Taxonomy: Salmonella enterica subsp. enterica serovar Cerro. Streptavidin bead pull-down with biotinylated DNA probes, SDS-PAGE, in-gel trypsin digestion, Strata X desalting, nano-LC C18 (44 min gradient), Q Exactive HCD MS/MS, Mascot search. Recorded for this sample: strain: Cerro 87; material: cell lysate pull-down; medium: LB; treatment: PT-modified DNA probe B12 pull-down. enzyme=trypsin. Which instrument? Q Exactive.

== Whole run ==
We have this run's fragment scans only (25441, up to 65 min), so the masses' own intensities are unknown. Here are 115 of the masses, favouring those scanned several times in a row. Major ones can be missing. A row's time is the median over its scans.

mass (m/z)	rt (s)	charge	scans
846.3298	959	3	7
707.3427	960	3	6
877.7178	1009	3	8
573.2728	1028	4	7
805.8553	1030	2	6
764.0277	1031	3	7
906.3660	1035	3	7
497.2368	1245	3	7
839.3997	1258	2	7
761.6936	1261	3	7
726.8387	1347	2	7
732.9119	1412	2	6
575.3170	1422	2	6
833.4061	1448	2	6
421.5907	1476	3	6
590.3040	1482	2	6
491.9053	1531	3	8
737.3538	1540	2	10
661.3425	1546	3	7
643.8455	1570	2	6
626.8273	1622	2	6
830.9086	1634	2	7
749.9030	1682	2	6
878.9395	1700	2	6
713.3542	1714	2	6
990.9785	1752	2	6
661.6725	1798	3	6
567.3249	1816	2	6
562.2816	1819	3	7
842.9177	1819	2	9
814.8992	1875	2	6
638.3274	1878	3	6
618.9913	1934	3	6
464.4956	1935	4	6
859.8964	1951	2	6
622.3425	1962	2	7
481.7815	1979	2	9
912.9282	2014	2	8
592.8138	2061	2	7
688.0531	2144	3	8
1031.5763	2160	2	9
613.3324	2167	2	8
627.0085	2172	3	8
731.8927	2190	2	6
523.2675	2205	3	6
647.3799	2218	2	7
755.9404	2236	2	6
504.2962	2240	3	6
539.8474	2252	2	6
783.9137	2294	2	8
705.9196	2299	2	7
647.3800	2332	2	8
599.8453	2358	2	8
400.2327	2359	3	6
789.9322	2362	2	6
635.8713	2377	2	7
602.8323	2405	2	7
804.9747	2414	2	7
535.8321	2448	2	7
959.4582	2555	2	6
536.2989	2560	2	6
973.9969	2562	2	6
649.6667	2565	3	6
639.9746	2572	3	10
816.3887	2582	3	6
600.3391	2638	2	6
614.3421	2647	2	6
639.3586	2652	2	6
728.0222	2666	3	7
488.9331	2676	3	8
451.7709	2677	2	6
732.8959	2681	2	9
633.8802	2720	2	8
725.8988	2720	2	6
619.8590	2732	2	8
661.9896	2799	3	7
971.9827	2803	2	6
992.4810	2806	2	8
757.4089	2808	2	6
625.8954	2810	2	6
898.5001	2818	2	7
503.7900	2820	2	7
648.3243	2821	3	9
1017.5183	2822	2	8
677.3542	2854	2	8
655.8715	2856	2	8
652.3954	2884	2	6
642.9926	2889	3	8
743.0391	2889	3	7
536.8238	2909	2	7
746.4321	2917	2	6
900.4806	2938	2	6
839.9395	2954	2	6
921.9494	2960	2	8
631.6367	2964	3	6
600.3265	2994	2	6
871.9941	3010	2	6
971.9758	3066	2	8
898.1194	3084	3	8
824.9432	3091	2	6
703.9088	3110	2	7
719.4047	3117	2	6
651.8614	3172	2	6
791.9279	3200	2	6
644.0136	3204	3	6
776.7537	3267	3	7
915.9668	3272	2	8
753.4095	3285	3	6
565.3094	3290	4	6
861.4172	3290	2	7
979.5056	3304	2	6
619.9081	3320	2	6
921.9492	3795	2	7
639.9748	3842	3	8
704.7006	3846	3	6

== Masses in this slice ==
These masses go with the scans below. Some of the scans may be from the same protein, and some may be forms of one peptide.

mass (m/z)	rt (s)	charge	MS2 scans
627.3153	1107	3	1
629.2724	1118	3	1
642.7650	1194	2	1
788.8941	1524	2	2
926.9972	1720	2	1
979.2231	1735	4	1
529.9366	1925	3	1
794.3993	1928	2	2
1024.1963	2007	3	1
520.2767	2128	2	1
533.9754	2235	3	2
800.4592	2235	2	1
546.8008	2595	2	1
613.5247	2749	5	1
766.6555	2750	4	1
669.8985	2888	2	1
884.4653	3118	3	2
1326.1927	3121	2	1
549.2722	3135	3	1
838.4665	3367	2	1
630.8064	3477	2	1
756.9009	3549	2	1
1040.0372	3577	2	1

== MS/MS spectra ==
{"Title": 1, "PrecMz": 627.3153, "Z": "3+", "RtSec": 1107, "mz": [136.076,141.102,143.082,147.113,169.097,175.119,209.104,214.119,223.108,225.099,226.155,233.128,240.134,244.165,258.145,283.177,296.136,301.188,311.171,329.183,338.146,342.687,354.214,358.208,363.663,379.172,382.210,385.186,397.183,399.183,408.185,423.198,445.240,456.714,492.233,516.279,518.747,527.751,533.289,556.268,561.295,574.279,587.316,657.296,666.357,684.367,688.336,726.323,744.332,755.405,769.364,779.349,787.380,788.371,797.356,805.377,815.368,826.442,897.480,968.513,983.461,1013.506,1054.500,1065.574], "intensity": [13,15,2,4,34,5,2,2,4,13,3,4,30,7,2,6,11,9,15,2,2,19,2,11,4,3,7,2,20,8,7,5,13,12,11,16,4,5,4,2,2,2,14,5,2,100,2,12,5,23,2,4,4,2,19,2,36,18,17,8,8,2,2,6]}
Assignment: SHATPYSAPAAAAPAASGGPK (99%)
Source protein: PTS fructose transporter subunit IIBC (fruA, A0A2T9Q5I3)
Annotated peaks: 136.076 immonium Y | 141.102 internal AP-CO | 143.082 internal AA | 147.113 y_1 | 169.097 internal AP | 209.104 internal HA | 214.119 y_5-H2O++ | 225.099 b_2 | 226.155 y_2-H2O | 240.134 internal APA | 244.165 y_2 | 283.177 y_3-H2O | 296.136 b_3 | 301.188 y_3 | 311.171 internal APAA | 342.687 y_8++ | 358.208 y_4 | 363.663 b_7-H2O++ | 379.172 b_4-H2O | 382.210 internal PAAAA | 397.183 b_4 | 399.183 b_8-H2O++ | 408.185 b_8++ | 445.240 y_5 | 456.714 b_9++ | 492.233 b_10++ | 516.279 y_6 | 518.747 b_11-H2O++ | 527.751 b_11++ | 533.289 y_13++ | 587.316 y_7 | 657.296 b_6 | 666.357 y_8-H2O | 684.367 y_8 | 726.323 b_7-H2O | 744.332 b_7 | 755.405 y_9 | 797.356 b_8-H2O | 815.368 b_8 | 826.442 y_10 | 897.480 y_11 | 968.513 y_12 | 983.461 b_10 | 1054.500 b_11 | 1065.574 y_13

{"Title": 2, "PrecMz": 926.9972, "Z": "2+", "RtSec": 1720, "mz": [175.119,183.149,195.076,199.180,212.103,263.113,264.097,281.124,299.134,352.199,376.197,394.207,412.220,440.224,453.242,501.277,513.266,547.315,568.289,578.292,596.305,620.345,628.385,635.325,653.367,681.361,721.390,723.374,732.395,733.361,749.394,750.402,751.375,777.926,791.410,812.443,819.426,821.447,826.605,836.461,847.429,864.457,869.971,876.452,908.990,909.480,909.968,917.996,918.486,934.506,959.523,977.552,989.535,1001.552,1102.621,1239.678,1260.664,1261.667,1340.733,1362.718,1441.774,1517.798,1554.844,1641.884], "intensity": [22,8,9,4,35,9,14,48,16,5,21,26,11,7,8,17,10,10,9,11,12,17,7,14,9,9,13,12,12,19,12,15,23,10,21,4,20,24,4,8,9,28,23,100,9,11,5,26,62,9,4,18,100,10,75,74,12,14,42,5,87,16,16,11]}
Assignment: NPSITTHLLGSNASSVVR (99%)
Source protein: Universal stress protein G (uspG, P67093)
Annotated peaks: 175.119 y_1 | 195.076 b_2-NH3 | 212.103 b_2 | 281.124 b_3-H2O | 299.134 b_3 | 352.199 internal THL | 394.207 b_4-H2O | 412.220 b_4 | 453.242 internal ITTH | 513.266 b_5 | 547.315 y_5 | 596.305 b_6-H2O | 620.345 y_12++ | 721.390 y_14++ | 723.374 a_7 | 732.395 y_7 | 733.361 b_7-H2O | 751.375 b_7 | 777.926 y_15++ | 812.443 y_16-H2O++ | 819.426 y_8 | 821.447 y_16++ | 836.461 a_8 | 847.429 b_8-NH3 | 864.457 b_8 | 869.971 y_17++ | 876.452 y_9 | 917.996 parent-H2O++ | 918.486 parent-NH3++ | 959.523 b_9-H2O | 977.552 b_9 | 989.535 y_10 | 1102.621 y_11 | 1239.678 y_12 | 1340.733 y_13 | 1441.774 y_14 | 1554.844 y_15 | 1641.884 y_16

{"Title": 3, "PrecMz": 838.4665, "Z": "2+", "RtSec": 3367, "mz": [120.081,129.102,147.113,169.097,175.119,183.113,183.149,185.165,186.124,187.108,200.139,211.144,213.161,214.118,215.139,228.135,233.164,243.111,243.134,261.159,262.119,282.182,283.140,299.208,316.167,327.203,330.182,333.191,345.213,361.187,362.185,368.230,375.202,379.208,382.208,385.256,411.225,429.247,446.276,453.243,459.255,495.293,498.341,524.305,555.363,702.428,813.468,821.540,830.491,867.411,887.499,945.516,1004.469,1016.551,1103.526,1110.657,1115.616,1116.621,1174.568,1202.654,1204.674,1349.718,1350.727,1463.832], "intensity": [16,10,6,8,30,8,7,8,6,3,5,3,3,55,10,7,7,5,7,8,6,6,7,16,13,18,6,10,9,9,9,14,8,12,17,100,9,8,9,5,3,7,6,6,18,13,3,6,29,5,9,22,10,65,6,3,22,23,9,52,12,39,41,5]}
Assignment: GGVIFSVADQFGIPIR (90%)
Source protein: Signal recognition particle receptor FtsY (ftsY, A0A2T9Q9Q0)
Annotated peaks: 120.081 immonium F | 169.097 internal SV-H2O | 175.119 y_1 | 183.149 internal IP-CO | 185.165 internal VI-CO | 186.124 a_3 | 187.108 internal SV | 211.144 internal IP | 213.161 internal VI | 214.118 b_3 | 233.164 internal IF-CO | 261.159 internal IF | 299.208 a_4 | 327.203 b_4 | 368.230 y_3-NH3 | 385.256 y_3 | 498.341 y_4 | 555.363 y_5 | 702.428 y_6 | 813.468 y_7-NH3 | 830.491 y_7 | 945.516 y_8 | 1016.551 y_9 | 1115.616 y_10 | 1116.621 y_10 isotope | 1202.654 y_11 | 1349.718 y_12 | 1350.727 y_12 isotope

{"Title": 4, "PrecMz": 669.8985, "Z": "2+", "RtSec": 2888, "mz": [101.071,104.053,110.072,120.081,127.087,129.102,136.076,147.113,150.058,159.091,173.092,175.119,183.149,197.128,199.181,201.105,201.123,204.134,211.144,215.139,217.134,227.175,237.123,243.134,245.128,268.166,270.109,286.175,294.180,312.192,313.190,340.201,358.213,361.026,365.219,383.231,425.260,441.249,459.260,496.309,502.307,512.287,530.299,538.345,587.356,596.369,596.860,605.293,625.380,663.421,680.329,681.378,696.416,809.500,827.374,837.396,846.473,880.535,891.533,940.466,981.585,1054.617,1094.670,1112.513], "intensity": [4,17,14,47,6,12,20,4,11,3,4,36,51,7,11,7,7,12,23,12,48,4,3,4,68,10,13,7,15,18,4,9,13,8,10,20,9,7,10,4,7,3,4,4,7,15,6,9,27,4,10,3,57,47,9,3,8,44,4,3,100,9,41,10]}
Assignment: FPITAIASILHR (99%)
Source protein: Succinate dehydrogenase cytochrome b556 subunit (sdhC, P63725)
Annotated peaks: 110.072 immonium H | 120.081 immonium F | 173.092 internal TA | 175.119 y_1 | 183.149 internal PI-CO | 197.128 internal IT-H2O | 199.181 internal IL-CO | 201.123 internal SI | 211.144 internal PI | 215.139 internal IT | 217.134 a_2 | 227.175 internal IL | 245.128 b_2 | 268.166 internal ITA-H2O | 286.175 internal ITA | 294.180 internal PIT-H2O | 312.192 internal PIT | 340.201 b_3-H2O | 358.213 b_3 | 383.231 internal PITA | 425.260 y_3 | 441.249 b_4-H2O | 459.260 b_4 | 512.287 b_5-H2O | 530.299 b_5 | 538.345 y_4 | 587.356 y_11-H2O++ | 596.369 y_11++ | 625.380 y_5 | 696.416 y_6 | 809.500 y_7 | 880.535 y_8 | 981.585 y_9 | 1094.670 y_10

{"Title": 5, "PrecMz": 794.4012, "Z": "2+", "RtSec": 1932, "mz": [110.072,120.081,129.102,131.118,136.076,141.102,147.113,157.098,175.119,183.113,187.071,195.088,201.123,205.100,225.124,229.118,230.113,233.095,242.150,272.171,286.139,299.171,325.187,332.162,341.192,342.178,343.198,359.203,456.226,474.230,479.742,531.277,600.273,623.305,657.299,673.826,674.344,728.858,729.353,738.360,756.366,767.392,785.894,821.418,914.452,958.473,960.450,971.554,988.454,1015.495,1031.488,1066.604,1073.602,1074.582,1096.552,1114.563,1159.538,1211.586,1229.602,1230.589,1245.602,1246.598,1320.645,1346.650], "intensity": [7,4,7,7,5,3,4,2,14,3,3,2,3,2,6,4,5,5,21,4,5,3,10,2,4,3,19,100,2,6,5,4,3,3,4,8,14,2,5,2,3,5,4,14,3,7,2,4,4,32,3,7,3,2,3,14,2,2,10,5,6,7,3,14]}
Assignment: LQTMVGHFSIDPSR (99%)
Source protein: Universal stress protein G (uspG, P67093)
Annotated peaks: 110.072 immonium H | 120.081 immonium F | 129.102 internal VG-CO | 157.098 internal VG | 175.119 y_1 | 183.113 internal SI-H2O | 195.088 internal GH | 201.123 internal SI | 205.100 internal TM-CO | 225.124 b_2-NH3 | 229.118 internal ID | 230.113 internal QT | 233.095 internal TM | 242.150 b_2 | 325.187 b_3-H2O | 332.162 internal TMV | 341.192 y_3-H2O | 342.178 y_3-NH3 | 343.198 b_3 | 359.203 y_3 | 456.226 b_4-H2O | 479.742 y_8++ | 623.305 y_11++ | 673.826 y_12++ | 674.344 y_6 | 728.858 y_13-H2O++ | 729.353 y_13-NH3++ | 767.392 b_7 | 785.894 parent-NH3++ | 821.418 y_7 | 914.452 b_8 | 958.473 y_8 | 1015.495 y_9 | 1096.552 b_10-H2O | 1114.563 b_10 | 1211.586 b_11-H2O | 1229.602 b_11 | 1245.602 y_11 | 1246.598 y_11 isotope | 1346.650 y_12

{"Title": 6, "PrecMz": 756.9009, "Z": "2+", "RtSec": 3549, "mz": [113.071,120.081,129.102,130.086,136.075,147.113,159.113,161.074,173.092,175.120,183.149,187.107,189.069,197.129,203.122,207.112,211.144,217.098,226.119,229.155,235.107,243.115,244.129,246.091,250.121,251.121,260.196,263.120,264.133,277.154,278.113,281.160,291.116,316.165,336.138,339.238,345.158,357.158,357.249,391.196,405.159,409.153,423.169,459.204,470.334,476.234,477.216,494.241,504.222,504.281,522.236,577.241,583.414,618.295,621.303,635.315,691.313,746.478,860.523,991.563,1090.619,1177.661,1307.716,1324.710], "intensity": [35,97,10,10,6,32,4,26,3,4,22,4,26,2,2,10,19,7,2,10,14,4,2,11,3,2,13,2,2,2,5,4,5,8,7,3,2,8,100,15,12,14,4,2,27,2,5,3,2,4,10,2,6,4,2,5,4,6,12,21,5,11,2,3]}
Assignment: GMFSVMNYLLPLK (99%)
Source protein: Phosphoenolpyruvate carboxykinase (ATP) (pckA, P41033)
Annotated peaks: 120.081 immonium F | 129.102 y_1-H2O | 130.086 y_1-NH3 | 136.075 immonium Y | 147.113 y_1 | 159.113 internal SV-CO | 161.074 a_2 | 183.149 internal LP-CO | 187.107 internal SV | 189.069 b_2 | 207.112 internal FS-CO | 211.144 internal LP | 217.098 internal FS-H2O | 235.107 internal FS | 246.091 internal MN | 260.196 y_2 | 277.154 internal YL | 278.113 internal NY | 336.138 b_3 | 339.238 y_3-H2O | 345.158 internal VMN | 357.249 y_3 | 391.196 internal NYL | 405.159 b_4-H2O | 409.153 internal MNY | 423.169 b_4 | 470.334 y_4 | 494.241 a_5 | 504.222 b_5-H2O | 504.281 internal NYLL | 522.236 b_5 | 583.414 y_5 | 746.478 y_6 | 860.523 y_7 | 991.563 y_8 | 1090.619 y_9 | 1177.661 y_10 | 1307.716 y_11-NH3

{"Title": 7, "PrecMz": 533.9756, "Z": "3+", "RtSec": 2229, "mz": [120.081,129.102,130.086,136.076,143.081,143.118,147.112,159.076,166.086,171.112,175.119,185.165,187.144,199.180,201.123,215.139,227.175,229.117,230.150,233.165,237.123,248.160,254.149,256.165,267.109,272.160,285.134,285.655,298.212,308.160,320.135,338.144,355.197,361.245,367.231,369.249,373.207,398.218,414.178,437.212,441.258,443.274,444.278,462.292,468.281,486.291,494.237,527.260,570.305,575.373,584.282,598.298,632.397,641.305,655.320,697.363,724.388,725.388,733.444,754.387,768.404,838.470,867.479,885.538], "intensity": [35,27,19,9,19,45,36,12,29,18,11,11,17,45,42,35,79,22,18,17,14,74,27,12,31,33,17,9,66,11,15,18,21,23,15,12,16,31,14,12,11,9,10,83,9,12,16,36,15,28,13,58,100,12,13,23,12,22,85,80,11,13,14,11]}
Assignment: LFHEAVGLTGITLTK (99%)
Source protein: Signal recognition particle receptor FtsY (ftsY, A0A2T9Q9Q0)
Annotated peaks: 120.081 immonium F | 129.102 y_1-H2O | 130.086 y_1-NH3 | 143.118 internal AV-CO | 147.112 y_1 | 159.076 internal TG | 171.112 internal AV | 187.144 internal LT-CO | 215.139 internal LT | 230.150 y_2-H2O | 233.165 a_2 | 248.160 y_2 | 254.149 internal GLT-H2O | 267.109 internal HE | 272.160 internal GLT | 285.134 internal FH | 320.135 internal HEA-H2O | 338.144 internal HEA | 361.245 y_3 | 373.207 internal TGIT | 398.218 b_3 | 414.178 internal FHE | 437.212 internal HEAV | 443.274 y_9-H2O++ | 444.278 y_4-H2O | 462.292 y_4 | 527.260 b_4 | 570.305 a_5 | 575.373 y_5 | 598.298 b_5 | 632.397 y_6 | 697.363 b_6 | 733.444 y_7 | 754.387 b_7 | 867.479 b_8 | 885.538 y_9-H2O

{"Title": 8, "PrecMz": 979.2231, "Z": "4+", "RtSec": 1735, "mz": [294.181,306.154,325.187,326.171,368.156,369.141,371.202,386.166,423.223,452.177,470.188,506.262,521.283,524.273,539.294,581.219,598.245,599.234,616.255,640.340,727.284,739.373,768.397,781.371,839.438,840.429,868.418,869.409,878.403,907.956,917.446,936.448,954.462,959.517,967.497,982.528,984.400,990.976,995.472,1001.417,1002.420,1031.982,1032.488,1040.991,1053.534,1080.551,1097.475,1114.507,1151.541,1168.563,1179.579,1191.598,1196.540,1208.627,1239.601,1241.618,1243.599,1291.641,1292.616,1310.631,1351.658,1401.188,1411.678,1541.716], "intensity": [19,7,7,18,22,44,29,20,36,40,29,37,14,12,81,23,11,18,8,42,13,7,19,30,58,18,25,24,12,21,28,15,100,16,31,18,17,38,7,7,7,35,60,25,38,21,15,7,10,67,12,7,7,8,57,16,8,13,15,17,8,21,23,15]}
Assignment: QEQTEEQQIVEEQRPVEPPVETAADVDAQTPAHSK (99%)
Source protein: Signal recognition particle receptor FtsY (ftsY, A0A2T9Q9Q0)
Annotated peaks: 294.181 internal PPV | 306.154 internal PAH | 326.171 internal PVE | 368.156 b_3-H2O | 369.141 b_3-NH3 | 371.202 y_3 | 386.166 b_3 | 423.223 internal PVEP | 470.188 b_4-NH3 | 521.283 y_5-H2O | 524.273 internal PPVET | 539.294 y_5 | 598.245 b_5-H2O | 599.234 b_5-NH3 | 616.255 b_5 | 640.340 y_6 | 727.284 b_6-H2O | 768.397 y_7 | 839.438 y_8 | 869.409 b_14-H2O++ | 878.403 b_14++ | 917.446 y_18++ | 936.448 y_9-H2O | 954.462 y_9 | 984.400 b_8-NH3 | 1001.417 b_8 | 1002.420 b_8 isotope | 1031.982 b_17-H2O++ | 1032.488 b_17-NH3++ | 1040.991 b_17++ | 1053.534 y_10 | 1097.475 b_9-NH3 | 1114.507 b_9 | 1151.541 y_11-NH3 | 1168.563 y_11 | 1196.540 b_10-NH3 | 1239.601 y_12 | 1243.599 b_21-NH3++ | 1292.616 y_13-H2O | 1310.631 y_13 | 1411.678 y_14

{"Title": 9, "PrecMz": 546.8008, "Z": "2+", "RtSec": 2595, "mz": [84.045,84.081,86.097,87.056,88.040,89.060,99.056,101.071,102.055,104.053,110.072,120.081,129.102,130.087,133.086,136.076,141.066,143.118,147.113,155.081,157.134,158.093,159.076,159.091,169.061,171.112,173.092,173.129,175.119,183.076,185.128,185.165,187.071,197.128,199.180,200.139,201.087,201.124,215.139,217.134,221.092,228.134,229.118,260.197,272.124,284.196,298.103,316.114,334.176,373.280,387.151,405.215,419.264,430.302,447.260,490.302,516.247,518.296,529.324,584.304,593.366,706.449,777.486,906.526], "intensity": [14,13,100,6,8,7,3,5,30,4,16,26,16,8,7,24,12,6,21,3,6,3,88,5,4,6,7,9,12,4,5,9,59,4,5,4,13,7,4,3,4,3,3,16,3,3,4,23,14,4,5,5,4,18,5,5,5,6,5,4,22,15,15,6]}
Assignment: DAEALYGLLK (99%)
Source protein: Signal recognition particle receptor FtsY (ftsY, A0A2T9Q9Q0)
Annotated peaks: 84.045 immonium E-H2O | 84.081 immonium K-NH3 | 86.097 immonium L/I | 88.040 a_1 | 102.055 immonium E | 129.102 y_1-H2O | 130.087 y_1-NH3 | 136.076 immonium Y | 143.118 internal GL-CO | 147.113 y_1 | 157.134 internal AL-CO | 159.076 a_2 | 169.061 b_2-H2O | 171.112 internal GL | 173.092 internal AE-CO | 183.076 internal AE-H2O | 185.128 internal AL | 187.071 b_2 | 201.087 internal AE | 221.092 internal YG | 260.197 y_2 | 272.124 internal AEA | 284.196 internal GLL | 298.103 b_3-H2O | 316.114 b_3 | 334.176 internal LYG | 373.280 y_3 | 387.151 b_4 | 405.215 internal ALYG | 430.302 y_4 | 447.260 internal LYGL | 593.366 y_5 | 706.449 y_6 | 777.486 y_7 | 906.526 y_8

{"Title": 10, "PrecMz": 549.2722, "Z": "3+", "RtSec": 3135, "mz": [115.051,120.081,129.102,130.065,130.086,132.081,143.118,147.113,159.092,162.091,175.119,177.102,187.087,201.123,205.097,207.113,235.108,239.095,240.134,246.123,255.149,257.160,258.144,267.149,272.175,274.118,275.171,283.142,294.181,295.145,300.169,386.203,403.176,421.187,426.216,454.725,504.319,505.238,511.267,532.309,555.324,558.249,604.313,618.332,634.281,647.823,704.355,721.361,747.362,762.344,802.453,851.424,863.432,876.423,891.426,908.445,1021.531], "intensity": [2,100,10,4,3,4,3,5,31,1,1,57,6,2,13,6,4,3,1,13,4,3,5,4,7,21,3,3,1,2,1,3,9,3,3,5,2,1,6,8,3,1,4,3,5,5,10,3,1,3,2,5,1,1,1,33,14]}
Assignment: GFFSWLGFGDKEQK (99%)
Source protein: Signal recognition particle receptor FtsY (ftsY, A0A2T9Q9Q0)
Annotated peaks: 120.081 immonium F | 129.102 y_1-H2O | 130.086 y_1-NH3 | 147.113 y_1 | 159.092 immonium W | 177.102 a_2 | 187.087 b_2-H2O | 205.097 b_2 | 207.113 internal FS-CO | 235.108 internal FS | 246.123 internal SW-CO | 257.160 y_2-H2O | 258.144 y_2-NH3 | 267.149 internal FF-CO | 272.175 internal WL-CO | 274.118 internal SW | 275.171 y_2 | 295.145 internal FF | 300.169 internal WL | 386.203 y_3-H2O | 421.187 b_4-H2O | 426.216 y_7++ | 454.725 y_8++ | 511.267 y_9++ | 532.309 y_4 | 604.313 y_10++ | 647.823 y_11++ | 704.355 y_6 | 721.361 y_12++ | 851.424 y_7 | 891.426 y_8-NH3 | 908.445 y_8 | 1021.531 y_9

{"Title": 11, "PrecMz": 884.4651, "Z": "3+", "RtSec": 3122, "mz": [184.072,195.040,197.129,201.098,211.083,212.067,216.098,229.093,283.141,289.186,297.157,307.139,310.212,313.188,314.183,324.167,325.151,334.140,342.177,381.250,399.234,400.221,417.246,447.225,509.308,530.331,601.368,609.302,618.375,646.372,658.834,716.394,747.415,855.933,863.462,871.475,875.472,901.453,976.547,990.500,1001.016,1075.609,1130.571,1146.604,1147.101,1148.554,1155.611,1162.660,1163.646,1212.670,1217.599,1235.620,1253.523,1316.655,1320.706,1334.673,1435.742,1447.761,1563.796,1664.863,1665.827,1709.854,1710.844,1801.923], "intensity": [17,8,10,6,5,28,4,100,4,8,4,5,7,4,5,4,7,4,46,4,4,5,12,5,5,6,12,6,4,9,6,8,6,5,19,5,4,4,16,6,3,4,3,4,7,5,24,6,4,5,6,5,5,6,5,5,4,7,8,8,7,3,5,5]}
Assignment: NNIPVIAQHTGADSASVIFDAIQAAK (99%)
Source protein: Signal recognition particle receptor FtsY (ftsY, A0A2T9Q9Q0)
Annotated peaks: 197.129 internal PV | 201.098 a_2 | 211.083 b_2-H2O | 212.067 b_2-NH3 | 229.093 b_2 | 289.186 y_3 | 310.212 internal IPV | 313.188 internal IAQ | 314.183 a_3 | 324.167 b_3-H2O | 325.151 b_3-NH3 | 334.140 internal FDA | 342.177 b_3 | 381.250 internal PVIA | 399.234 y_4-H2O | 400.221 y_4-NH3 | 417.246 y_4 | 447.225 internal IFDA | 509.308 internal PVIAQ | 530.331 y_5 | 601.368 y_6 | 646.372 internal PVIAQH | 716.394 y_7 | 863.462 y_8 | 901.453 y_18++ | 976.547 y_9 | 1001.016 y_20++ | 1075.609 y_10 | 1146.604 y_23-H2O++ | 1147.101 y_23-NH3++ | 1155.611 y_23++ | 1162.660 y_11 | 1320.706 y_13 | 1435.742 y_14 | 1563.796 y_16 | 1664.863 y_17 | 1801.923 y_18

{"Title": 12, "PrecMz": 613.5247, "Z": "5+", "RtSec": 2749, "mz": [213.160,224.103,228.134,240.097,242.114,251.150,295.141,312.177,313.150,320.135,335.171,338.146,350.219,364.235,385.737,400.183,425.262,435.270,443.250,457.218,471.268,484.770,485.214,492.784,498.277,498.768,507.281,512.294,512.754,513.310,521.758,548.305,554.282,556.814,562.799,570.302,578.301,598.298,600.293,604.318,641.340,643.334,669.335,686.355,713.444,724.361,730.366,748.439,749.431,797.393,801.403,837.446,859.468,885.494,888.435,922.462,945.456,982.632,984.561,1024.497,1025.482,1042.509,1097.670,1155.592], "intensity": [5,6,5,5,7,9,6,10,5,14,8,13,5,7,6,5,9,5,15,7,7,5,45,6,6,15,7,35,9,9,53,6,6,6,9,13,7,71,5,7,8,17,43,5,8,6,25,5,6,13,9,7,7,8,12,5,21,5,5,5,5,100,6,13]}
Assignment: HAEFLAQQDGVIHLLHVLPGSASMSLHR (99%)
Source protein: Universal stress protein G (uspG, P67093)
Annotated peaks: 213.160 internal VI | 224.103 internal PGS-H2O | 242.114 internal PGS | 251.150 internal IH | 312.177 y_2 | 313.150 internal PGSA | 320.135 b_3-H2O | 335.171 b_6++ | 338.146 b_3 | 350.219 internal VIH | 364.235 internal IHL | 400.183 internal QDGV | 425.262 y_3 | 457.218 a_4 | 485.214 b_4 | 512.294 y_4 | 512.754 y_10-H2O++ | 521.758 y_10++ | 570.302 a_5 | 578.301 y_11++ | 598.298 b_5 | 641.340 a_6 | 643.334 y_5 | 669.335 b_6 | 730.366 y_6 | 797.393 b_7 | 801.403 y_7 | 888.435 y_8 | 945.456 y_9 | 1024.497 y_10-H2O | 1025.482 y_10-NH3 | 1042.509 y_10 | 1155.592 y_11

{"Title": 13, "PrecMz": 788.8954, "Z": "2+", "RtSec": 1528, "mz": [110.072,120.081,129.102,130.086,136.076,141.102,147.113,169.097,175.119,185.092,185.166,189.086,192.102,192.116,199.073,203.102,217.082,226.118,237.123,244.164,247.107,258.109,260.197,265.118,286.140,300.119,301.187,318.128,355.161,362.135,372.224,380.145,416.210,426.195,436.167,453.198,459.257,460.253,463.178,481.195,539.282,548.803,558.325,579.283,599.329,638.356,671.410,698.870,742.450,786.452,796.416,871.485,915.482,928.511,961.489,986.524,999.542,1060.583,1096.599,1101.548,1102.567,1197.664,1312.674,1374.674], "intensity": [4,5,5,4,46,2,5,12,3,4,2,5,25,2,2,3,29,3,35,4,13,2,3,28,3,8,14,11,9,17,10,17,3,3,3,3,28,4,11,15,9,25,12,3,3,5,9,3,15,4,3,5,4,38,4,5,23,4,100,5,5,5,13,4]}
Assignment: YTDTPAGEALVSAGPK (99%)
Source protein: Phosphoenolpyruvate carboxykinase (ATP) (pckA, P41033)
Annotated peaks: 129.102 y_1-H2O | 130.086 y_1-NH3 | 136.076 immonium Y | 141.102 internal PA-CO | 147.113 y_1 | 169.097 internal PA | 189.086 internal TD-CO | 199.073 internal TD-H2O | 217.082 internal TD | 226.118 internal PAG | 237.123 a_2 | 244.164 y_2 | 247.107 b_2-H2O | 258.109 internal AGE | 265.118 b_2 | 300.119 internal TDT-H2O | 301.187 y_3 | 318.128 internal TDT | 355.161 internal PAGE | 362.135 b_3-H2O | 372.224 y_4 | 380.145 b_3 | 426.195 internal PAGEA | 453.198 a_4 | 459.257 y_5 | 463.178 b_4-H2O | 481.195 b_4 | 539.282 internal PAGEAL | 548.803 y_12++ | 558.325 y_6 | 599.329 y_13++ | 671.410 y_7 | 742.450 y_8 | 871.485 y_9 | 928.511 y_10 | 999.542 y_11 | 1096.599 y_12 | 1312.674 y_14

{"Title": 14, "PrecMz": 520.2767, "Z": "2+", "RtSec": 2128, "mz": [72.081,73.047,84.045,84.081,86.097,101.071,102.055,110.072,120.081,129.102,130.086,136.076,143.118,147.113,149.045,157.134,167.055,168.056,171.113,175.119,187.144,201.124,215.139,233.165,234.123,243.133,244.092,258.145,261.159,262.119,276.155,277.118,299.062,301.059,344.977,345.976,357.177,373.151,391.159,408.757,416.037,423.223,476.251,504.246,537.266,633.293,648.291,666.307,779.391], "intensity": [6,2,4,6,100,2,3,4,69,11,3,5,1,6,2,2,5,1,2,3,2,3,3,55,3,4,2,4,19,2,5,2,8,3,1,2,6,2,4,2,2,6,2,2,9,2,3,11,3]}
Assignment: LFIENFEK (99%)
Source protein: Phosphoenolpyruvate carboxykinase (ATP) (pckA, P41033)
Annotated peaks: 84.045 immonium E-H2O | 84.081 immonium K-NH3 | 86.097 immonium L/I | 102.055 immonium E | 120.081 immonium F | 129.102 y_1-H2O | 130.086 y_1-NH3 | 147.113 y_1 | 215.139 internal IE-CO | 233.165 a_2 | 234.123 internal NF-CO | 243.133 internal IE | 244.092 internal EN | 258.145 y_2-H2O | 261.159 b_2 | 262.119 internal NF | 276.155 y_2 | 277.118 internal FE | 357.177 internal IEN | 373.151 internal ENF-H2O | 391.159 internal ENF | 423.223 y_3 | 504.246 internal FIEN | 537.266 y_4 | 648.291 y_5-H2O | 666.307 y_5 | 779.391 y_6

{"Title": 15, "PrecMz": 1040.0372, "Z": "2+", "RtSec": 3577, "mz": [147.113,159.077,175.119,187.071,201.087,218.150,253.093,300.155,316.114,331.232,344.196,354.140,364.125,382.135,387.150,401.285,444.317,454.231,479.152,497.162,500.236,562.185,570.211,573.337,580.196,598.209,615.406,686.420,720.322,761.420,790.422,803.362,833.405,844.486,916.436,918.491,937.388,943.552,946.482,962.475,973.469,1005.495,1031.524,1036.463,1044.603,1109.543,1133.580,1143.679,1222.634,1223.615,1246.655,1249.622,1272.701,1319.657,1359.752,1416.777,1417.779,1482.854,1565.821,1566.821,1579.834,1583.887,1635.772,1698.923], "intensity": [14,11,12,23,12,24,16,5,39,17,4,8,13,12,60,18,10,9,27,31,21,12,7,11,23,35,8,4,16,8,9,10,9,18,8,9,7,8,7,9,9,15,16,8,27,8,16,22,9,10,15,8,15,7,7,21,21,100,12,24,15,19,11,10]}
Compared with scan 9, the neutral mass is about 986.47 Da heavier. Recurring here: that scan's b_2, b_3, b_4 and y_1. Moved by the same mass: scan 9's y_2 to 1246.655 (y_11 here), y_3 to 1359.752 (y_12 here), y_4 to 1416.777 (y_13 here), y_5 to 1579.834 (y_14 here).
Assignment: DAEALYGLLKDEMGEILAK (99%)
Source protein: Signal recognition particle receptor FtsY (ftsY, A0A2T9Q9Q0)
Annotated peaks: 147.113 y_1 | 159.077 a_2 | 187.071 b_2 | 218.150 y_2 | 300.155 internal GEI | 316.114 b_3 | 331.232 y_3 | 387.150 b_4 | 444.317 y_4 | 500.236 b_5 | 720.322 b_7 | 761.420 y_7 | 790.422 y_14++ | 833.405 b_8 | 918.491 a_9 | 946.482 b_9 | 1005.495 y_9 | 1031.524 parent-NH3++ | 1133.580 y_10 | 1246.655 y_11 | 1359.752 y_12 | 1416.777 y_13 | 1417.779 y_13 isotope | 1579.834 y_14 | 1635.772 b_15

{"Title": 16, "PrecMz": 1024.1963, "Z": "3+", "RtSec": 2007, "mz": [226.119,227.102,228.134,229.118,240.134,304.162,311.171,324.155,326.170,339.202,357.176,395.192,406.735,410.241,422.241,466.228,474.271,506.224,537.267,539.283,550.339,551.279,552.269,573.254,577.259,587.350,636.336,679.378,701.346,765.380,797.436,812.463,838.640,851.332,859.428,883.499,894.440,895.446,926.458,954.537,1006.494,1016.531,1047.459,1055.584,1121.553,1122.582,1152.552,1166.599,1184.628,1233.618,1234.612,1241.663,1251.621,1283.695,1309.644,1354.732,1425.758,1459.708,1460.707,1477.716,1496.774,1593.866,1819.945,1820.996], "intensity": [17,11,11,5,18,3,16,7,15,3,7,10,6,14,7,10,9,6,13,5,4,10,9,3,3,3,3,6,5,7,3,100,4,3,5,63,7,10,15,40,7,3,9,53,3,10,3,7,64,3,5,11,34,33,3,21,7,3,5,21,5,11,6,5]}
Assignment: VQESEKPQPVEPEPAAAVETAAPQIAVER (99%)
Source protein: Signal recognition particle receptor FtsY (ftsY, A0A2T9Q9Q0)
Annotated peaks: 226.119 internal PQ | 227.102 internal EP | 228.134 b_2 | 229.118 internal VE | 240.134 internal PAA | 304.162 y_2 | 311.171 internal PAAA | 324.155 internal PEP | 326.170 internal PVE | 339.202 internal PQI | 357.176 b_3 | 395.192 internal PEPA | 406.735 y_7++ | 410.241 internal APQI | 422.241 internal PQPV | 466.228 internal PEPAA | 474.271 y_4 | 537.267 internal PEPAAA | 539.283 internal PAAAVE | 551.279 internal PQPVE | 552.269 internal PVEPE | 573.254 b_5 | 587.350 y_5 | 701.346 b_6 | 797.436 y_16++ | 812.463 y_7 | 883.499 y_8 | 894.440 b_17++ | 926.458 b_8 | 954.537 y_9 | 1055.584 y_10 | 1121.553 b_22-NH3++ | 1122.582 b_10 | 1184.628 y_11 | 1233.618 b_11-H2O | 1251.621 b_11 | 1283.695 y_12 | 1354.732 y_13 | 1425.758 y_14 | 1459.708 b_13-H2O | 1477.716 b_13 | 1593.866 y_16 | 1819.945 y_18

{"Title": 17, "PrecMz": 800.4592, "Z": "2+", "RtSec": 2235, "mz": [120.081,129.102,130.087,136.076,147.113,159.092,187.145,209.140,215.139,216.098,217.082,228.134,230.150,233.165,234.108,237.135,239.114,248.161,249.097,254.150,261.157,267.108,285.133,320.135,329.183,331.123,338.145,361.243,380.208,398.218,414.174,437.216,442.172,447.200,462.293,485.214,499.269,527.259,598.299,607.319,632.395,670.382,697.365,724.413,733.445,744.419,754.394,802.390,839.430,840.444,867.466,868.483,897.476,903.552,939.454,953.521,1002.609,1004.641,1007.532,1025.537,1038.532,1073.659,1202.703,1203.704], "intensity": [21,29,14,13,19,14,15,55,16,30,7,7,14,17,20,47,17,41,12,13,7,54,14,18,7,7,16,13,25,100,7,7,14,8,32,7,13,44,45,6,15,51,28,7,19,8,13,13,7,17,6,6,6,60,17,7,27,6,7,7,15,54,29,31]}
The same neutral mass as scan 7, at another charge and at about the same time. Shared peaks include that scan's b_7, b_8, y_1, y_2, y_3, y_4, y_6 and y_7.
Assignment: LFHEAVGLTGITLTK (99%)
Source protein: Signal recognition particle receptor FtsY (ftsY, A0A2T9Q9Q0)
Annotated peaks: 120.081 immonium F | 129.102 y_1-H2O | 130.087 y_1-NH3 | 147.113 y_1 | 187.145 internal LT-CO | 215.139 internal LT | 228.134 internal AVG | 230.150 y_2-H2O | 233.165 a_2 | 239.114 internal HE-CO | 248.161 y_2 | 249.097 internal HE-H2O | 261.157 b_2 | 267.108 internal HE | 285.133 internal FH | 320.135 internal HEA-H2O | 329.183 internal GLTG | 338.145 internal HEA | 361.243 y_3 | 380.208 b_3-H2O | 398.218 b_3 | 414.174 internal FHE | 437.216 internal HEAV | 462.293 y_4 | 485.214 internal FHEA | 499.269 a_4 | 527.259 b_4 | 598.299 b_5 | 632.395 y_6 | 670.382 y_13++ | 697.365 b_6 | 733.445 y_7 | 754.394 b_7 | 867.466 b_8 | 903.552 y_9 | 1002.609 y_10 | 1007.532 b_10-H2O | 1025.537 b_10 | 1073.659 y_11 | 1202.703 y_12 | 1203.704 y_12 isotope

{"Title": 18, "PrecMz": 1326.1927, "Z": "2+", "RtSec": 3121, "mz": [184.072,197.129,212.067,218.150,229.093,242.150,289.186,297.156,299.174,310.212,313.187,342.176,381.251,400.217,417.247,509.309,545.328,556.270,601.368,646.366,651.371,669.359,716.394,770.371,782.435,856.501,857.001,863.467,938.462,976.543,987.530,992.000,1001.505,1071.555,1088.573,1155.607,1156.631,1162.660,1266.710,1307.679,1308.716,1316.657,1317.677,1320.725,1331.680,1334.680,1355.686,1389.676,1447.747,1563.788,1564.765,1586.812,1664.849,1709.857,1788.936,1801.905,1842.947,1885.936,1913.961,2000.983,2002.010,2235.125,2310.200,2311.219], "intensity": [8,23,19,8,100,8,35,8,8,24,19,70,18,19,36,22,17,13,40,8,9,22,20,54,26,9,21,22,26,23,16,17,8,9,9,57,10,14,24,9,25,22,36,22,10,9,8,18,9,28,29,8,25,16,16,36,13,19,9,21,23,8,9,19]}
The same neutral mass as scan 11, in a different charge state and at about the same time. The peaks in common include that scan's y_8, y_9, y_11, y_13, y_16, y_17, y_18 and y_23++.
Assignment: NNIPVIAQHTGADSASVIFDAIQAAK (99%)
Source protein: Signal recognition particle receptor FtsY (ftsY, A0A2T9Q9Q0)
Annotated peaks: 197.129 internal PV | 212.067 b_2-NH3 | 218.150 y_2 | 229.093 b_2 | 242.150 internal IQ | 289.186 y_3 | 310.212 internal IPV | 313.187 internal IAQ | 342.176 b_3 | 381.251 internal PVIA | 400.217 y_4-NH3 | 417.247 y_4 | 509.309 internal PVIAQ | 601.368 y_6 | 646.366 internal PVIAQH | 651.371 b_6 | 716.394 y_7 | 863.467 y_8 | 976.543 y_9 | 987.530 b_9 | 992.000 y_20-H2O++ | 1071.555 b_10-NH3 | 1088.573 b_10 | 1155.607 y_23++ | 1162.660 y_11 | 1317.677 parent-NH3++ | 1320.725 y_13 | 1331.680 b_13 | 1563.788 y_16 | 1664.849 y_17 | 1788.936 b_18 | 1801.905 y_18 | 2000.983 y_20 | 2235.125 b_22 | 2310.200 y_23 | 2311.219 y_23 isotope

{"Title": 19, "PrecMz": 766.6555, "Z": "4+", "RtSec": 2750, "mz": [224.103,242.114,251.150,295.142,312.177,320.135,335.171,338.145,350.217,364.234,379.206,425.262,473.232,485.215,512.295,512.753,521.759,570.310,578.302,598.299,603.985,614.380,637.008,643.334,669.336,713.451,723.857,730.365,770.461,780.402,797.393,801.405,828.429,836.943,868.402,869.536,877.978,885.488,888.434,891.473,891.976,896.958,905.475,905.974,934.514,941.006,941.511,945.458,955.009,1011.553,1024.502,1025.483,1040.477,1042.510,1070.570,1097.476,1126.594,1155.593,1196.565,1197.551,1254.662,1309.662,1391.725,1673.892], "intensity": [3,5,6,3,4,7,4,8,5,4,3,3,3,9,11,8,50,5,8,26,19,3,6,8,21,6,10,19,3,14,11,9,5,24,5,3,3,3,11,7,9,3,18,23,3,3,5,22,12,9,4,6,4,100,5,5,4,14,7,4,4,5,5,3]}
The same neutral mass as scan 12, at another charge and at about the same time. Recurring here: that scan's y_6, y_7, y_8, y_9, y_10, y_10++, y_11 and y_11++.
Assignment: HAEFLAQQDGVIHLLHVLPGSASMSLHR (99%)
Source protein: Universal stress protein G (uspG, P67093)
Annotated peaks: 224.103 internal PGS-H2O | 242.114 internal PGS | 251.150 internal IH | 312.177 y_2 | 320.135 b_3-H2O | 335.171 b_6++ | 338.145 b_3 | 350.217 internal VIH | 364.234 internal IHL | 425.262 y_3 | 473.232 y_9++ | 485.215 b_4 | 512.295 y_4 | 512.753 y_10-H2O++ | 521.759 y_10++ | 578.302 y_11++ | 598.299 b_5 | 603.985 b_16+++ | 637.008 b_17+++ | 643.334 y_5 | 669.336 b_6 | 723.857 b_13++ | 730.365 y_6 | 780.402 b_14++ | 797.393 b_7 | 801.405 y_7 | 828.429 b_15-NH3++ | 836.943 b_15++ | 877.978 y_16++ | 888.434 y_8 | 896.958 b_16-NH3++ | 905.475 b_16++ | 905.974 b_16++ isotope | 934.514 y_17++ | 945.458 y_9 | 955.009 b_17++ | 1011.553 b_18++ | 1024.502 y_10-H2O | 1025.483 y_10-NH3 | 1040.477 b_9 | 1042.510 y_10 | 1155.593 y_11 | 1196.565 b_11 | 1254.662 y_12 | 1309.662 b_12 | 1391.725 y_13

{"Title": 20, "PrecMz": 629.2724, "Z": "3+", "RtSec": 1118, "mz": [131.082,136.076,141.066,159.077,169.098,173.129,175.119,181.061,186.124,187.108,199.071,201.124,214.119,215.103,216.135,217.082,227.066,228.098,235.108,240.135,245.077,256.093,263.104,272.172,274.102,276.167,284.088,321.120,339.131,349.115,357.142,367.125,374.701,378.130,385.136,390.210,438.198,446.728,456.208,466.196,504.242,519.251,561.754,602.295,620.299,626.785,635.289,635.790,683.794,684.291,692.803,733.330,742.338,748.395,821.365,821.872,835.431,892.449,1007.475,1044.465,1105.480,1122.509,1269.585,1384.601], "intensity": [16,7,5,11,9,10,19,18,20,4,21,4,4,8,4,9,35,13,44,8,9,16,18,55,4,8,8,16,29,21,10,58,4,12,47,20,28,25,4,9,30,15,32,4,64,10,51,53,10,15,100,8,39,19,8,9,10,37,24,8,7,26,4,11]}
Assignment: EDGTVDFDDGSKTENTR (99%)
Source protein: Phosphoenolpyruvate carboxykinase (ATP) (pckA, P41033)
Annotated peaks: 131.082 internal GT-CO | 141.066 internal GT-H2O | 159.077 internal GT | 173.129 internal TV-CO | 175.119 y_1 | 187.108 internal VD-CO | 201.124 internal TV | 215.103 internal VD | 216.135 internal SK | 217.082 a_2 | 227.066 b_2-H2O | 235.108 internal DF-CO | 245.077 b_2 | 263.104 internal DF | 274.102 a_3 | 276.167 y_2 | 284.088 b_3-H2O | 374.701 y_6++ | 378.130 internal DFD | 385.136 b_4-H2O | 390.210 y_3 | 446.728 y_8++ | 504.242 y_9++ | 519.251 y_4 | 561.754 y_10++ | 602.295 y_5-H2O | 620.299 y_5 | 635.289 y_11++ | 635.790 y_11++ isotope | 683.794 y_12-H2O++ | 684.291 y_12-H2O++ isotope | 692.803 y_12++ | 733.330 y_13-H2O++ | 742.338 y_13++ | 748.395 y_6 | 821.365 y_15++ | 821.872 y_15++ isotope | 835.431 y_7 | 892.449 y_8 | 1007.475 y_9 | 1105.480 y_10-NH3 | 1122.509 y_10 | 1384.601 y_12

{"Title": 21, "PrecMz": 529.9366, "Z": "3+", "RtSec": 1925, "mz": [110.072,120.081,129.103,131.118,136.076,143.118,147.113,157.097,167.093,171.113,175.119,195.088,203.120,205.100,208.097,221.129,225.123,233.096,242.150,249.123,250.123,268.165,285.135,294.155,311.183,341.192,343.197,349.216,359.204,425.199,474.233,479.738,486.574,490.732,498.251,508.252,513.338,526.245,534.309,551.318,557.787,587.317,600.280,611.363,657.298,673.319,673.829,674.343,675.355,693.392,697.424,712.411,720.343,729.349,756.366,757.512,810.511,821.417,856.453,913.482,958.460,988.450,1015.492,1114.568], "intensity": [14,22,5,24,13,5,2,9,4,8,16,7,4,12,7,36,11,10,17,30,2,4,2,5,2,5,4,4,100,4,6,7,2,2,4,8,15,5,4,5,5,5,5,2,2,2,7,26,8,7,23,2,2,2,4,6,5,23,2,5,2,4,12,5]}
The same neutral mass as scan 5, in a different charge state and at about the same time. The peaks in common include scan 5's y_1, y_3, y_6, y_7, y_8, y_8++, y_9 and y_12++.
Assignment: LQTMVGHFSIDPSR (99%)
Source protein: Universal stress protein G (uspG, P67093)
Annotated peaks: 110.072 immonium H | 120.081 immonium F | 129.103 internal VG-CO | 157.097 internal VG | 167.093 internal GH-CO | 175.119 y_1 | 195.088 internal GH | 205.100 internal TM-CO | 225.123 b_2-NH3 | 233.096 internal TM | 242.150 b_2 | 285.135 internal HF | 294.155 y_5++ | 341.192 y_3-H2O | 343.197 b_3 | 359.204 y_3 | 425.199 internal MVGH | 474.233 b_4 | 479.738 y_8++ | 508.252 y_9++ | 557.787 b_10++ | 587.317 y_5 | 673.829 y_12++ | 674.343 y_6 | 729.349 y_13-NH3++ | 821.417 y_7 | 958.460 y_8 | 1015.492 y_9 | 1114.568 b_10

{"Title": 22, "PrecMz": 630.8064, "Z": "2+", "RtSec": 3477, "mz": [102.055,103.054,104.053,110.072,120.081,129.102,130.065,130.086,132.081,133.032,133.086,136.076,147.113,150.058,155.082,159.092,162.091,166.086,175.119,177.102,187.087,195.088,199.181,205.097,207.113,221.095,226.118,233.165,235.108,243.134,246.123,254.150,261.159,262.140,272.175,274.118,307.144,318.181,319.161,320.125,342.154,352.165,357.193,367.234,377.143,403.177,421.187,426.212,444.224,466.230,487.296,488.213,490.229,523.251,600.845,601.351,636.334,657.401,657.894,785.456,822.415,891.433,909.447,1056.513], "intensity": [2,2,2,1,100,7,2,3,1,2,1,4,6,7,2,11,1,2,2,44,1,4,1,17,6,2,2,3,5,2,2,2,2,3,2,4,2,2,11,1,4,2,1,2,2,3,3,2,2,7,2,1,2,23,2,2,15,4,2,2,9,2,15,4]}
Relative to scan 10, the neutral mass is about 385.20 Da lighter. Recurring here: scan 10's b_2 and y_1. Shifted by that mass: that scan's y_6 to 319.161 (y_3 here), y_7 to 466.230 (y_4 here), y_8 to 523.251 (y_5 here), y_9 to 636.334 (y_6 here).
Assignment: GFFSWLGFGDK (99%)
Source protein: Signal recognition particle receptor FtsY (ftsY, A0A2T9Q9Q0)
Annotated peaks: 120.081 immonium F | 129.102 y_1-H2O | 130.086 y_1-NH3 | 147.113 y_1 | 159.092 immonium W | 177.102 a_2 | 187.087 b_2-H2O | 205.097 b_2 | 207.113 internal FS-CO | 235.108 internal FS | 246.123 internal SW-CO | 262.140 y_2 | 274.118 internal SW | 318.181 internal LGF | 319.161 y_3 | 320.125 internal FGD | 352.165 b_3 | 357.193 internal WLG | 377.143 internal GFGD | 421.187 b_4-H2O | 444.224 internal SWLG | 466.230 y_4 | 523.251 y_5 | 636.334 y_6 | 822.415 y_7 | 891.433 y_8-H2O | 909.447 y_8 | 1056.513 y_9

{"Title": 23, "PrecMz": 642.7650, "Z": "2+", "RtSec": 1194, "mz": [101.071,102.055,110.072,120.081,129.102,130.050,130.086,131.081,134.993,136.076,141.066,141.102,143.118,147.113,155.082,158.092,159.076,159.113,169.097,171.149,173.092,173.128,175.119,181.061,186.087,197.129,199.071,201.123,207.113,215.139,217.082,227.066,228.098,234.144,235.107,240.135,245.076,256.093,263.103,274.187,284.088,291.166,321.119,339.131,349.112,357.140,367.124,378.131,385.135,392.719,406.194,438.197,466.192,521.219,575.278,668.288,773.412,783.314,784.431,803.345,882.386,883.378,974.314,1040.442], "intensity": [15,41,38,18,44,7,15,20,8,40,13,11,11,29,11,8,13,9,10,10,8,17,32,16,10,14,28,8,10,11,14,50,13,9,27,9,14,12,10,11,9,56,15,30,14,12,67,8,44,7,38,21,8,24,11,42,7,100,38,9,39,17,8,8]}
Compared with scan 20, this peptide measures about 601.28 Da lighter. Recurring here: that scan's b_2. Moved by the same mass: scan 20's y_6 to 147.113 (y_1 here), y_7 to 234.144 (y_2 here), y_8 to 291.166 (y_3 here), y_9 to 406.194 (y_4 here), y_10 to 521.219 (y_5 here).
Assignment: EDGTVDFDDGSK (99%)
Source protein: Phosphoenolpyruvate carboxykinase (ATP) (pckA, P41033)
Annotated peaks: 102.055 a_1 | 120.081 immonium F | 129.102 y_1-H2O | 130.086 y_1-NH3 | 131.081 internal GT-CO | 141.066 internal GT-H2O | 147.113 y_1 | 159.076 internal GT | 173.128 internal TV-CO | 201.123 internal TV | 217.082 a_2 | 227.066 b_2-H2O | 234.144 y_2 | 235.107 internal DF-CO | 245.076 b_2 | 263.103 internal DF | 284.088 b_3-H2O | 291.166 y_3 | 378.131 internal DFD | 385.135 b_4-H2O | 406.194 y_4 | 521.219 y_5 | 668.288 y_6 | 783.314 y_7 | 882.386 y_8

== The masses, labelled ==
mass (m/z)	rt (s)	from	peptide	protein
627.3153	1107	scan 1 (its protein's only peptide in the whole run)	SHATPYSAPAAAAPAASGGPK	fruA (rests on one peptide)
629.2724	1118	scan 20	EDGTVDFDDGSKTENTR	pckA
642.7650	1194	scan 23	EDGTVDFDDGSK	pckA
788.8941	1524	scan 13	YTDTPAGEALVSAGPK	pckA
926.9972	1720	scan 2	NPSITTHLLGSNASSVVR	uspG
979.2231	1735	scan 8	QEQTEEQQIVEEQRPVEPPVETAADVDAQTPAHSK	ftsY
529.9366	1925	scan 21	LQTMVGHFSIDPSR	uspG
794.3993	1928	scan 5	LQTMVGHFSIDPSR	uspG
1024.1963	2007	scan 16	VQESEKPQPVEPEPAAAVETAAPQIAVER	ftsY
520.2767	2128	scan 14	LFIENFEK	pckA
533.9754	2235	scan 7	LFHEAVGLTGITLTK	ftsY
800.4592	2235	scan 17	LFHEAVGLTGITLTK	ftsY
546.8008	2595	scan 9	DAEALYGLLK	ftsY
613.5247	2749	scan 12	HAEFLAQQDGVIHLLHVLPGSASMSLHR	uspG
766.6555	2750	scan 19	HAEFLAQQDGVIHLLHVLPGSASMSLHR	uspG
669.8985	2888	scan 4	FPITAIASILHR	sdhC
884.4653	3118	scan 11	NNIPVIAQHTGADSASVIFDAIQAAK	ftsY
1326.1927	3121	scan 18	NNIPVIAQHTGADSASVIFDAIQAAK	ftsY
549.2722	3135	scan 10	GFFSWLGFGDKEQK	ftsY
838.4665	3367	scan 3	GGVIFSVADQFGIPIR	ftsY
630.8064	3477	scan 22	GFFSWLGFGDK	ftsY
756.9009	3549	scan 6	GMFSVMNYLLPLK	pckA
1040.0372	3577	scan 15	DAEALYGLLKDEMGEILAK	ftsY

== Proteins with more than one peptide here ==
- Scans 2, 5, 12, 19 and 21: 3 peptides of Universal stress protein G (uspG, P67093). These scans cover residues 23-50, 70-83 and 115-132 of its 142 residues.
- Scans 3, 7, 8, 9, 10, 11, 15, 16, 17, 18 and 22: 9 peptides of Signal recognition particle receptor FtsY (ftsY, A0A2T9Q9Q0). These scans cover residues 8-56, 73-101, 257-275, 341-366, 427-441 and 448-463 of its 491 residues.
- Scans 6, 13, 14, 20 and 23: 5 peptides of Phosphoenolpyruvate carboxykinase (ATP) (pckA, P41033). These scans cover residues 213-225, 316-332 and 514-537 of its 538 residues.